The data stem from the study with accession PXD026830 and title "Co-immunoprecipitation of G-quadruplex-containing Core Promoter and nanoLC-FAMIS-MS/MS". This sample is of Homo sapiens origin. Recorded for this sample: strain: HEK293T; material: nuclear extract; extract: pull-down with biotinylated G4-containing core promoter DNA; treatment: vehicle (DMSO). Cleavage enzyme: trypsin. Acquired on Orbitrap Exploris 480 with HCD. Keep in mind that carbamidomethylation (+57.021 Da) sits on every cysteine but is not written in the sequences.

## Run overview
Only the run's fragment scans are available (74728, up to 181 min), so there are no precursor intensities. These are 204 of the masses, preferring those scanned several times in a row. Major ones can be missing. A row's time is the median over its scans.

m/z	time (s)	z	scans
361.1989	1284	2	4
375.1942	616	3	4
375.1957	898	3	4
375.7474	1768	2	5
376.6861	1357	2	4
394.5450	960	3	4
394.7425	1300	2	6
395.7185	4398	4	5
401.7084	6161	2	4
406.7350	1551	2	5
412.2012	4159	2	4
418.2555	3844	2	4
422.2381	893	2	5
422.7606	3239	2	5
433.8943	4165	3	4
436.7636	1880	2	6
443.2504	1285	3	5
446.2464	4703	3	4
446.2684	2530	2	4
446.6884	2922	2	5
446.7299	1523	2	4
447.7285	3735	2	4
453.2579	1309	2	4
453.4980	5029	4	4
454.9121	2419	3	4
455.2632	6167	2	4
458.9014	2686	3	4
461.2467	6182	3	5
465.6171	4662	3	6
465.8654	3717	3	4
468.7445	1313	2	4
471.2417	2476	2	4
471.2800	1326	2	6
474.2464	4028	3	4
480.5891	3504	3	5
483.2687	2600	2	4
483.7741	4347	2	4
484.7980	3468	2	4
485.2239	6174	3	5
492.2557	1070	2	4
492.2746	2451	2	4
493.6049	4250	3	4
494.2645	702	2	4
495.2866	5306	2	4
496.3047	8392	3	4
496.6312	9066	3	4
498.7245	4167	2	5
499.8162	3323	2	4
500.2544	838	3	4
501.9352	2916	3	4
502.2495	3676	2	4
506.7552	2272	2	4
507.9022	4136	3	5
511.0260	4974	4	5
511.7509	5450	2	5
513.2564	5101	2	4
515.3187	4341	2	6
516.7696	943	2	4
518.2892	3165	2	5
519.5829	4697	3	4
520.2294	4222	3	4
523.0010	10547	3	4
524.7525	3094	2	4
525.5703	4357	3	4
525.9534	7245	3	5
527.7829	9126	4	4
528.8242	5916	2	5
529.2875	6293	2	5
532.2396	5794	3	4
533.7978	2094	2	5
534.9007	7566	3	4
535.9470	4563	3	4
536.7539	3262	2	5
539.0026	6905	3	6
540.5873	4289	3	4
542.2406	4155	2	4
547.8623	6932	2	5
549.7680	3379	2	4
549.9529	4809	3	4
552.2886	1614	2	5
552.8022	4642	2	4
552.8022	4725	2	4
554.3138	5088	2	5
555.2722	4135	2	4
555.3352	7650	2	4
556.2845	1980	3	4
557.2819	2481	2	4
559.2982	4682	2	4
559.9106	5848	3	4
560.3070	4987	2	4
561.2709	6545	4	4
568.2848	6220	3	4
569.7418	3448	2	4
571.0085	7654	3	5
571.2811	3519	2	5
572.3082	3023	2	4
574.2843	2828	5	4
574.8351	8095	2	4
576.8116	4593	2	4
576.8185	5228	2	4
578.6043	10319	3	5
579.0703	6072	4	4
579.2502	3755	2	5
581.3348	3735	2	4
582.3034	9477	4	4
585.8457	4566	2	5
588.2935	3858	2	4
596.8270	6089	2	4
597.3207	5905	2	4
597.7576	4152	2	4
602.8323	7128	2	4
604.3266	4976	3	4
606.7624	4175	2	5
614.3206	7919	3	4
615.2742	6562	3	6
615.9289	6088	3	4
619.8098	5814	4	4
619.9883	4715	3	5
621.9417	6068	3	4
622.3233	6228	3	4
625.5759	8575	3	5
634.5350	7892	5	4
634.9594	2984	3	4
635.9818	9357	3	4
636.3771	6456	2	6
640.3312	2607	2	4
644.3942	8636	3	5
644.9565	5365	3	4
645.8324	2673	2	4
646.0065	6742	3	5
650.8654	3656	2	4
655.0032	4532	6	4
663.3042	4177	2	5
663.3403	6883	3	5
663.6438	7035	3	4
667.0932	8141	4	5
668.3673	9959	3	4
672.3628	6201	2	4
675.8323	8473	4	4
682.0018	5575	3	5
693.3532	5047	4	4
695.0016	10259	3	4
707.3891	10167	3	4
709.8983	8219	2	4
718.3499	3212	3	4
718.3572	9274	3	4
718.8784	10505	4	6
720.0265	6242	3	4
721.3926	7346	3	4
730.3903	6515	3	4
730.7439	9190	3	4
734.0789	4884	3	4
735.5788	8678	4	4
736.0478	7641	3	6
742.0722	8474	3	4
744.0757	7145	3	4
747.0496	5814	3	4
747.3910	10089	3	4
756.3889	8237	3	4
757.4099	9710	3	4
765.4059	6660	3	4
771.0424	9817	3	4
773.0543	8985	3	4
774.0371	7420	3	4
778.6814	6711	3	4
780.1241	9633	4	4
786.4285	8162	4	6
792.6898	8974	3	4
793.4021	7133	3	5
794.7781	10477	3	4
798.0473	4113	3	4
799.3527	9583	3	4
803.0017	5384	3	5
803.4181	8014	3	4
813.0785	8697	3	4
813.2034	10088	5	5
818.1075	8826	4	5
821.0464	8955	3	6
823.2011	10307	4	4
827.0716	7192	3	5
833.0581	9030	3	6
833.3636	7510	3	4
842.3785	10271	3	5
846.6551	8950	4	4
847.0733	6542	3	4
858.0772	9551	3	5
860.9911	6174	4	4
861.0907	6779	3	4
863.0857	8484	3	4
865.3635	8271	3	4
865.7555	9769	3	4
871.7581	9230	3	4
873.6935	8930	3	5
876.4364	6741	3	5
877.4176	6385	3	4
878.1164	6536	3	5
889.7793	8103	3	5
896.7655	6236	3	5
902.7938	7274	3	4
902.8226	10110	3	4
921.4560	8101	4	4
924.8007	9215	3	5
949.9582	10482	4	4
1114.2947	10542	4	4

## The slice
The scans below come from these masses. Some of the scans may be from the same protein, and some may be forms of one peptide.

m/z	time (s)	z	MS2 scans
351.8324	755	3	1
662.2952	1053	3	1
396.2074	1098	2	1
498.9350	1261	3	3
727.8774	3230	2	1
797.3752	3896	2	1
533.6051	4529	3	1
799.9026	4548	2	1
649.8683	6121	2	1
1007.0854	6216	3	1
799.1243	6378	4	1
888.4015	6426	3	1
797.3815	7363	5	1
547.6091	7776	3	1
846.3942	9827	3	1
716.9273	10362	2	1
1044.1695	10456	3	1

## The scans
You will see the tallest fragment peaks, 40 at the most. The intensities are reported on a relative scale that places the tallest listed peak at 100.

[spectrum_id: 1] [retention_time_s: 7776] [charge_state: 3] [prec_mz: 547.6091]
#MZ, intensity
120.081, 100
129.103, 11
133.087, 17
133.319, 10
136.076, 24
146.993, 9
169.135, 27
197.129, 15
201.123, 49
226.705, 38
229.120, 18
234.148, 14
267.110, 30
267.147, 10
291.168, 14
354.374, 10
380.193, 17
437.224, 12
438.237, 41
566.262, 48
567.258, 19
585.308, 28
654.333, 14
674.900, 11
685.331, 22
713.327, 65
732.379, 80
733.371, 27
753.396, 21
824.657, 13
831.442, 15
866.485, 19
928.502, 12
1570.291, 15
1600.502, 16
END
Candidate: HEIGEFPVFFFGSK - 0.99
Source protein: Histone-lysine N-methyltransferase NSD2 (NSD2, O96028)
What each peak is: imm(F) at 120.081 | y1-H2O at 129.103 | int PV-CO at 169.135 | int PV at 197.129 | y2 at 234.148 | b2 at 267.110 | y3 at 291.168 | b3 at 380.193 | b4 at 437.224 | y4 at 438.237 | b5 at 566.262 | y5 at 585.308 | a6 at 685.331 | b6 at 713.327 | y6 at 732.379 | y7 at 831.442 | y8 at 928.502

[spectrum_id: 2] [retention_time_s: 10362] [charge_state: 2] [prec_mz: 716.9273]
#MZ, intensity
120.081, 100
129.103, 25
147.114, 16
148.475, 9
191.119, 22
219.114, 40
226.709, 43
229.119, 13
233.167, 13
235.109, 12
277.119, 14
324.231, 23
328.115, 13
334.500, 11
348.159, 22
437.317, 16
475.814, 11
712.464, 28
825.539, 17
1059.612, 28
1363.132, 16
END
Candidate: FAEFLLPLLIEK - 0.90
Source protein: MMS19 nucleotide excision repair protein homolog (MMS19, Q96T76)
What each peak is: imm(F) at 120.081 | y1-H2O at 129.103 | y1 at 147.114 | a2 at 191.119 | b2 at 219.114 | int EF at 277.119 | int LLP at 324.231 | b3 at 348.159 | int LLPL at 437.317 | y6 at 712.464 | y7 at 825.539

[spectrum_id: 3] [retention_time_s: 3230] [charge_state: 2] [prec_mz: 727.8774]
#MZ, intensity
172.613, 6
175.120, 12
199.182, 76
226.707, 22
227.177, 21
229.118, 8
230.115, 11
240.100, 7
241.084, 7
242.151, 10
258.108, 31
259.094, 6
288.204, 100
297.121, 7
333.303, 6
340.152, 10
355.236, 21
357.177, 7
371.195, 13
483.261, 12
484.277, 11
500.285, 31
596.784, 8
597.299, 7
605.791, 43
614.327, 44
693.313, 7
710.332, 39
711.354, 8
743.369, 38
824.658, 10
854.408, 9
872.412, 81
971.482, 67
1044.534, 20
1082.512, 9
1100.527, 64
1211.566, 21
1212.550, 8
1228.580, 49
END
Candidate: IIQEVEENPDLR - 0.99
Source protein: Major centromere autoantigen B (CENPB, P07199)
What each peak is: y1 at 175.120 | a2 at 199.182 | b2 at 227.177 | int EV at 229.118 | int QE-CO at 230.115 | int QE-H2O at 240.100 | int EE-H2O at 241.084 | int IQ at 242.151 | int QE at 258.108 | int EE at 259.094 | y2 at 288.204 | b3 at 355.236 | int QEV at 357.177 | int IQE at 371.195 | y4-NH3 at 483.261 | b4 at 484.277 | y4 at 500.285 | y5-NH3 at 597.299 | y10-H2O^2 at 605.791 | y5 at 614.327 | y6 at 743.369 | y7-H2O at 854.408 | y7 at 872.412 | y8 at 971.482 | y9-H2O at 1082.512 | y9 at 1100.527 | y10-NH3 at 1211.566 | y10 at 1228.580

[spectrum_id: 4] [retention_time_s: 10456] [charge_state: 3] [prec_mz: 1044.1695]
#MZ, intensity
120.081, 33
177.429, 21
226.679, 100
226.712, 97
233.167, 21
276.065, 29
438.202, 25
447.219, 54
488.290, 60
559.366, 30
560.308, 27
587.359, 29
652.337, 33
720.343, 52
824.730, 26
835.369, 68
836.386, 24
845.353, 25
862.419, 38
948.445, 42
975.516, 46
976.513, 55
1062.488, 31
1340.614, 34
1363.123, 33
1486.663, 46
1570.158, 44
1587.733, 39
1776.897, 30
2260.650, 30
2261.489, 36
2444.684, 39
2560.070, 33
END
Candidate: VGLFAVCDIPAGTELTFNYNLDCLGNEK - 0.90
Source protein: Histone-lysine N-methyltransferase NSD2 (NSD2, O96028)
What each peak is: imm(F) at 120.081 | y4 at 447.219 | b5 at 488.290 | a6 at 559.366 | y5 at 560.308 | b6 at 587.359 | y6 at 720.343 | y7 at 835.369 | b8 at 862.419 | y8 at 948.445 | b9 at 975.516 | b9 isotope at 976.513 | y9 at 1062.488 | y12 at 1486.663 | y13 at 1587.733

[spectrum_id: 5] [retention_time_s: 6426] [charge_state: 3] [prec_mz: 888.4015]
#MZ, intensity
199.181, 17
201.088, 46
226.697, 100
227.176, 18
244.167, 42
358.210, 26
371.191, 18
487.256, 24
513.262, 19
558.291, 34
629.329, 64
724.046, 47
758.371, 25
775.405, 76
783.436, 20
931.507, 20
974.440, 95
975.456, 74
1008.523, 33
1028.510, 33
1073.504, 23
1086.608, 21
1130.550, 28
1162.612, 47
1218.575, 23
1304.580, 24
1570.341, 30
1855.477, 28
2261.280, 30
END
Candidate: EAGIAAESLGEMAESSGVSEEAAENPK - 0.98
Source protein: Histone-lysine N-methyltransferase NSD2 (NSD2, O96028)
What each peak is: b2 at 201.088 | y2 at 244.167 | y3 at 358.210 | b4 at 371.191 | y4 at 487.256 | b6 at 513.262 | y5 at 558.291 | y6 at 629.329 | y7 at 758.371 | y9 at 974.440 | b11 at 1028.510 | y10 at 1073.504 | y11 at 1130.550 | y13 at 1304.580

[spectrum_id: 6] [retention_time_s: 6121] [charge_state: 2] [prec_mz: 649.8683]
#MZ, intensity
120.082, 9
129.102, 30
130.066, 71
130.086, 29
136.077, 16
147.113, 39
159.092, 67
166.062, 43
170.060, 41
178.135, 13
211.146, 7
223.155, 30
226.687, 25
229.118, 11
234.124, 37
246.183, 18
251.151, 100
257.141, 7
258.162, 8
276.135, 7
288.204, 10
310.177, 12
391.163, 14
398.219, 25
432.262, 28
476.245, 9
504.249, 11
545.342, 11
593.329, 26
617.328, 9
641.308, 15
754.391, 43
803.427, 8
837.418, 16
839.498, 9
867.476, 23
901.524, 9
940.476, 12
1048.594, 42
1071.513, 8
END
Candidate: LHFQDIIWVK - 0.99
Source protein: Histone-lysine N-methyltransferase NSD2 (NSD2, O96028)
What each peak is: imm(F) at 120.082 | y1-H2O at 129.102 | y1-NH3 at 130.086 | y1 at 147.113 | imm(W) at 159.092 | a2 at 223.155 | int DI at 229.118 | y2 at 246.183 | b2 at 251.151 | int FQ at 276.135 | int FQD at 391.163 | b3 at 398.219 | y3 at 432.262 | int FQDI at 504.249 | y4 at 545.342 | y9^2 at 593.329 | b5 at 641.308 | b6 at 754.391 | b7 at 867.476 | y7 at 901.524 | y8 at 1048.594

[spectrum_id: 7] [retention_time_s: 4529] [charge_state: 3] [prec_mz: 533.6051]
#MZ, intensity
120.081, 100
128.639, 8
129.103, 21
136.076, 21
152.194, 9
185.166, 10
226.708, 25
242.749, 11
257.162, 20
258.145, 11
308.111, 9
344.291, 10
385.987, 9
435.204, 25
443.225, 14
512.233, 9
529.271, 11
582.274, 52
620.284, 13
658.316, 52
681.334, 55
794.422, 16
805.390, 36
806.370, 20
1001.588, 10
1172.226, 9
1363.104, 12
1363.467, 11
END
Candidate: KGDAASQFLVFCQK - 0.90
Source protein: Histone-lysine N-methyltransferase NSD2 (NSD2, O96028)
What each peak is: imm(F) at 120.081 | y1-H2O at 129.103 | y2-H2O at 257.162 | y2-NH3 at 258.145 | y3 at 435.204 | b5 at 443.225 | y4 at 582.274 | b7 at 658.316 | y5 at 681.334 | y6 at 794.422 | b8 at 805.390

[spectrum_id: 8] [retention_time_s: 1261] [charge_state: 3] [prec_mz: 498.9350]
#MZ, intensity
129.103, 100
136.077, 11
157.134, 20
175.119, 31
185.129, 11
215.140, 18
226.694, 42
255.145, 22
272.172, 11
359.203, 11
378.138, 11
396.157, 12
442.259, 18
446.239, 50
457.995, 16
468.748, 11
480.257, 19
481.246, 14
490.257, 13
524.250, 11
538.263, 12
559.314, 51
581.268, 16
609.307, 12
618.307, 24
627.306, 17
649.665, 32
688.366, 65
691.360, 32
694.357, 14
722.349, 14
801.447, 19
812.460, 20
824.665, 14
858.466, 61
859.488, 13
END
Candidate: LKEEHGIELSSPR - 0.99
Source protein: Chromodomain-helicase-DNA-binding protein 2 (CHD2, O14647)
What each peak is: y1 at 175.119 | y2-NH3 at 255.145 | y2 at 272.172 | y3 at 359.203 | y4 at 446.239 | b8^2 at 468.748 | int KEEH at 524.250 | y5 at 559.314 | y11-H2O^2 at 618.307 | y11^2 at 627.306 | y6 at 688.366 | y12^2 at 691.360 | b6 at 694.357 | y7 at 801.447 | y8 at 858.466

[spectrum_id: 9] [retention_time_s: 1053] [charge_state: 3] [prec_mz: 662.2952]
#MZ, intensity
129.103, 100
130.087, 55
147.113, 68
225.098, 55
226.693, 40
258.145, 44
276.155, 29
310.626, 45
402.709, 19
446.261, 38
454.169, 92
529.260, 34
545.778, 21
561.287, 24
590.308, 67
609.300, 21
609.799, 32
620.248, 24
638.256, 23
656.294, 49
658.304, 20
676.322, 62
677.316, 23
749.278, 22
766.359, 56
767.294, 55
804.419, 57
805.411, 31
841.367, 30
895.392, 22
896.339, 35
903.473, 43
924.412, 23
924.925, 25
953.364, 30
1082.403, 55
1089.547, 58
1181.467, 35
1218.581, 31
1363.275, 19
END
Candidate: HSDNPSEEGEVKDDGLEK - 0.99
Source protein: Chromodomain-helicase-DNA-binding protein 2 (CHD2, O14647)
What each peak is: y1-H2O at 129.103 | y1-NH3 at 130.087 | y1 at 147.113 | b2 at 225.098 | y2-H2O at 258.145 | y2 at 276.155 | b6-H2O^2 at 310.626 | y7^2 at 402.709 | y4 at 446.261 | b4 at 454.169 | y5 at 561.287 | y11^2 at 609.799 | b6-H2O at 620.248 | b6 at 638.256 | p-H2O^3 at 656.294 | y6-H2O at 658.304 | y6 at 676.322 | b7-H2O at 749.278 | y14^2 at 766.359 | b7 at 767.294 | y7 at 804.419 | b8 at 896.339 | y8 at 903.473 | y17^2 at 924.412 | b9 at 953.364 | b10 at 1082.403 | y10 at 1089.547 | b11 at 1181.467 | y11 at 1218.581

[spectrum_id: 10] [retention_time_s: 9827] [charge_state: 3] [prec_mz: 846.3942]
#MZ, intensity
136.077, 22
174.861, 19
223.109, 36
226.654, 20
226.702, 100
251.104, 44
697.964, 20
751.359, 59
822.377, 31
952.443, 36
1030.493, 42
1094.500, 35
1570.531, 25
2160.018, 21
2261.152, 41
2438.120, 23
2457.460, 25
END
Candidate: no reliable match

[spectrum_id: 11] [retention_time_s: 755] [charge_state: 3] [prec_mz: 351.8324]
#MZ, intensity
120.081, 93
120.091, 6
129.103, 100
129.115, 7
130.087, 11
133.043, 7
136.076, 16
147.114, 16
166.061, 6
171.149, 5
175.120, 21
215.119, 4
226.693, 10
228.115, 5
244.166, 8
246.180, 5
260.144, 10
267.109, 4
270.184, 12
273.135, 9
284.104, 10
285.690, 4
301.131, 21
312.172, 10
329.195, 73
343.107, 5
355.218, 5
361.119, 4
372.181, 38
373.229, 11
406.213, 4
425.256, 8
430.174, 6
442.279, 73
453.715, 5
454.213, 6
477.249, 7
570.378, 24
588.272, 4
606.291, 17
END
Candidate: FYHEACVK - 0.99
Source protein: Histone-lysine N-methyltransferase NSD2 (NSD2, O96028)
What each peak is: imm(F) at 120.081 | y1-H2O at 129.103 | y1-NH3 at 130.087 | imm(C(cam)) at 133.043 | imm(Y) at 136.076 | y1 at 147.114 | y2 at 246.180 | int EAC-H2O at 343.107 | int EAC at 361.119 | y6^2 at 372.181 | y3 at 406.213 | int YHE at 430.174 | y7^2 at 453.715 | y4 at 477.249 | y5-H2O at 588.272 | y5 at 606.291

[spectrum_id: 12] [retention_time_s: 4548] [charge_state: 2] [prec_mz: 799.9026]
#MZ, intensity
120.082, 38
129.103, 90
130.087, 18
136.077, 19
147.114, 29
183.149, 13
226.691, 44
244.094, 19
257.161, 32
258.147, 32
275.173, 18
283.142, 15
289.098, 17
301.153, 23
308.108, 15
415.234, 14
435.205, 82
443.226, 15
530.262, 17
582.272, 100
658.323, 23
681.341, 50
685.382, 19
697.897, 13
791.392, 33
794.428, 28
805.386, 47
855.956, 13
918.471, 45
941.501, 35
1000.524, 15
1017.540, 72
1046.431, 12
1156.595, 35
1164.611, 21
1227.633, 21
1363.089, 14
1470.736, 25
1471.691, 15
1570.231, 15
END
Same neutral mass as scan 7, at another charge and at about the same time. Recurring here: that scan's b5, b7, b8, y3, y4, y5 and y6.
Candidate: KGDAASQFLVFCQK - 0.99
Source protein: Histone-lysine N-methyltransferase NSD2 (NSD2, O96028)
What each peak is: imm(F) at 120.082 | y1-H2O at 129.103 | y1-NH3 at 130.087 | y1 at 147.114 | int GDA at 244.094 | y2-H2O at 257.161 | y2-NH3 at 258.147 | y2 at 275.173 | b3-H2O at 283.142 | int CQ at 289.098 | b3 at 301.153 | int FC at 308.108 | a5 at 415.234 | y3 at 435.205 | b5 at 443.226 | b6 at 530.262 | y4 at 582.272 | b7 at 658.323 | y5 at 681.341 | p-NH3^2 at 791.392 | y6 at 794.428 | b8 at 805.386 | b9 at 918.471 | y7 at 941.501 | b10-NH3 at 1000.524 | b10 at 1017.540 | y9 at 1156.595 | b11 at 1164.611 | y10 at 1227.633 | y13 at 1470.736

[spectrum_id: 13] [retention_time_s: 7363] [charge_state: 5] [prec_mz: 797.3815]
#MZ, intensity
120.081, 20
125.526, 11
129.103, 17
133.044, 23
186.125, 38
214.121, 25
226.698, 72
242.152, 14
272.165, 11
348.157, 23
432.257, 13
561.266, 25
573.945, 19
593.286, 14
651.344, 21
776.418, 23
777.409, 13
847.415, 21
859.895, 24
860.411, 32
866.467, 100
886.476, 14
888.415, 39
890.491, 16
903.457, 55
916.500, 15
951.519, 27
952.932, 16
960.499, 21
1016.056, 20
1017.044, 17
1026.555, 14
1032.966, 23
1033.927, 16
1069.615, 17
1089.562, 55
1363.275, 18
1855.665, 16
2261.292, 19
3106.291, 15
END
Candidate: KEYVCQLCEKPGSLLLCEGPCCGAFHLACLGLSR - 0.90
Source protein: Histone-lysine N-methyltransferase NSD2 (NSD2, O96028)
What each peak is: imm(F) at 120.081 | imm(C(cam)) at 133.044 | y4 at 432.257 | y12^2 at 651.344 | y7 at 776.418 | y15^2 at 859.895 | y16^2 at 888.415 | b15^2 at 903.457 | y17^2 at 952.932 | y9 at 1026.555 | y18^2 at 1032.966

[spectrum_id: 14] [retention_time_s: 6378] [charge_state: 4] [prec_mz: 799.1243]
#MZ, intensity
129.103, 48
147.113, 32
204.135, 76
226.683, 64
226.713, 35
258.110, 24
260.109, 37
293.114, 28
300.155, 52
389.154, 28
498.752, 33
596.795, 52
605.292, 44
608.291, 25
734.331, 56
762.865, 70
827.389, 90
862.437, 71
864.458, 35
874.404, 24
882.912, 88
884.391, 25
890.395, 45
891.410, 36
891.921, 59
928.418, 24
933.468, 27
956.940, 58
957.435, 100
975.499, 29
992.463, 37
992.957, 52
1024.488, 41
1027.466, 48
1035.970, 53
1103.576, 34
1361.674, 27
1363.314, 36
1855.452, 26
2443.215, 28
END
Candidate: LGELIHNSCVSAMQEYEEQLKENASEGK - 0.99
Source protein: Chromodomain-helicase-DNA-binding protein 2 (CHD2, O14647)
What each peak is: y1-H2O at 129.103 | y1 at 147.113 | y2 at 204.135 | int QE at 258.110 | int CV at 260.109 | int EY at 293.114 | b3 at 300.155 | b11-H2O^2 at 596.795 | y6 at 605.292 | y11-NH3^2 at 608.291 | y7 at 734.331 | y13^2 at 762.865 | y14^2 at 827.389 | y8 at 862.437 | b8 at 864.458 | y15-NH3^2 at 882.912 | y15^2 at 891.410 | y16^2 at 956.940 | y16^2 isotope at 957.435 | y9 at 975.499 | y17^2 at 992.463 | y17^2 isotope at 992.957 | b9 at 1024.488 | y27^3 at 1027.466 | y18^2 at 1035.970 | y10 at 1103.576 | y12 at 1361.674

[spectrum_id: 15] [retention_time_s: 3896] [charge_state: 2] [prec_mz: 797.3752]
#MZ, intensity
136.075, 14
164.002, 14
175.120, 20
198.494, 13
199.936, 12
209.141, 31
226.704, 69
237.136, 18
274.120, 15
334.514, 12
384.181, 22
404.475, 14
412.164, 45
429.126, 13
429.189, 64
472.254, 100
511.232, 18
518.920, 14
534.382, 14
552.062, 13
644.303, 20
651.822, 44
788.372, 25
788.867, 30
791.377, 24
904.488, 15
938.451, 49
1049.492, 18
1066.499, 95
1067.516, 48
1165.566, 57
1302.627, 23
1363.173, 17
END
Candidate: QYHVQFFGDAPER - 0.99
Source protein: Histone-lysine N-methyltransferase NSD2 (NSD2, O96028)
What each peak is: imm(Y) at 136.075 | y1 at 175.120 | int HV-CO at 209.141 | int HV at 237.136 | b2-H2O at 274.120 | b3-NH3 at 412.164 | b3 at 429.189 | y4 at 472.254 | b4-NH3 at 511.232 | y6 at 644.303 | y11^2 at 651.822 | p-H2O^2 at 788.372 | p-NH3^2 at 788.867 | y7 at 791.377 | y8 at 938.451 | y9 at 1066.499 | y10 at 1165.566 | y11 at 1302.627

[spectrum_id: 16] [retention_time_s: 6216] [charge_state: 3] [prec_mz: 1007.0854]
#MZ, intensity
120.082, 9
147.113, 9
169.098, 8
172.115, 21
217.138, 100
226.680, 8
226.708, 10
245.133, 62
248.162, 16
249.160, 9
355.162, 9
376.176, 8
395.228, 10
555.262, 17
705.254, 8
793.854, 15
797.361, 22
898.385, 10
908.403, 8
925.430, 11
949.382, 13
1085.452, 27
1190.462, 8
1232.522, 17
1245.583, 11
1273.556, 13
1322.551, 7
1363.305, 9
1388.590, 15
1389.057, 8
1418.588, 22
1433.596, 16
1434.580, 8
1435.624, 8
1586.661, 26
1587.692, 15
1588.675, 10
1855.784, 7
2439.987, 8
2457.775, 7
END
Candidate: MLMFECHPQVCPAGEFCQNQCFTK - 0.99
Source protein: Histone-lysine N-methyltransferase NSD2 (NSD2, O96028)
What each peak is: imm(F) at 120.082 | y1 at 147.113 | int PA at 169.098 | a2 at 217.138 | b2 at 245.133 | y2 at 248.162 | int PAGE at 355.162 | b3 at 376.176 | y3 at 395.228 | y4 at 555.262 | y13^2 at 793.854 | y6 at 797.361 | y7-NH3 at 908.403 | y7 at 925.430 | b7 at 949.382 | y8 at 1085.452 | y9 at 1232.522 | b10 at 1273.556 | y21^2 at 1322.551 | y11 at 1418.588 | b11 at 1433.596 | y23-H2O^2 at 1435.624 | y13 at 1586.661

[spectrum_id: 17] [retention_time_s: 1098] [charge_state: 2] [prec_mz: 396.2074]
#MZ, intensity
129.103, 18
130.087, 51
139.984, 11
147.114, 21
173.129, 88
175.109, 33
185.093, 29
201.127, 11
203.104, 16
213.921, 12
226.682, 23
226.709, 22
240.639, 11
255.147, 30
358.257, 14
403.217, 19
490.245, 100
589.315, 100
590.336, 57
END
Candidate: TTVSMPR - 0.95
Source protein: Histone-lysine N-methyltransferase NSD2 (NSD2, O96028)
What each peak is: a2 at 175.109 | b2-H2O at 185.093 | b2 at 203.104 | y2-NH3 at 255.147 | y3 at 403.217 | y4 at 490.245 | y5 at 589.315

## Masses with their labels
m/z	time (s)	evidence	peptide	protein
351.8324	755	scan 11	FYHEACVK	NSD2
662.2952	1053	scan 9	HSDNPSEEGEVKDDGLEK	CHD2
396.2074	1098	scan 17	TTVSMPR	NSD2
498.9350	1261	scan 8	LKEEHGIELSSPR	CHD2
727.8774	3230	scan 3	IIQEVEENPDLR	CENPB
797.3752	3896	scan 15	QYHVQFFGDAPER	NSD2
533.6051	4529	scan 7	KGDAASQFLVFCQK	NSD2
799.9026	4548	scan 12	KGDAASQFLVFCQK	NSD2
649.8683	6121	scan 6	LHFQDIIWVK	NSD2
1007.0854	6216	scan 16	MLMFECHPQVCPAGEFCQNQCFTK	NSD2
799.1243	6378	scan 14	LGELIHNSCVSAMQEYEEQLKENASEGK	CHD2
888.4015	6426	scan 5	EAGIAAESLGEMAESSGVSEEAAENPK	NSD2
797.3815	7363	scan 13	KEYVCQLCEKPGSLLLCEGPCCGAFHLACLGLSR	NSD2
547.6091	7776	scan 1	HEIGEFPVFFFGSK	NSD2
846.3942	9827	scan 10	not assigned	-
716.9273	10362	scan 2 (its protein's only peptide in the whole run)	FAEFLLPLLIEK	MMS19 (rests on one peptide)
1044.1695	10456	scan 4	VGLFAVCDIPAGTELTFNYNLDCLGNEK	NSD2

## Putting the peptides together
- Scans 1, 4, 5, 6, 7, 11, 12, 13, 15, 16 and 17: 10 peptides of Histone-lysine N-methyltransferase NSD2 (NSD2, O96028). These scans cover residues 261-273, 362-388, 444-450, 453-466, 666-699, 738-745, 878-887, 913-926, 1036-1059 and 1161-1188 of its 1365 residues.
- Scans 8, 9 and 14: 3 peptides of Chromodomain-helicase-DNA-binding protein 2 (CHD2, O14647). These scans cover residues 1173-1200 and 1355-1385 of its 1828 residues.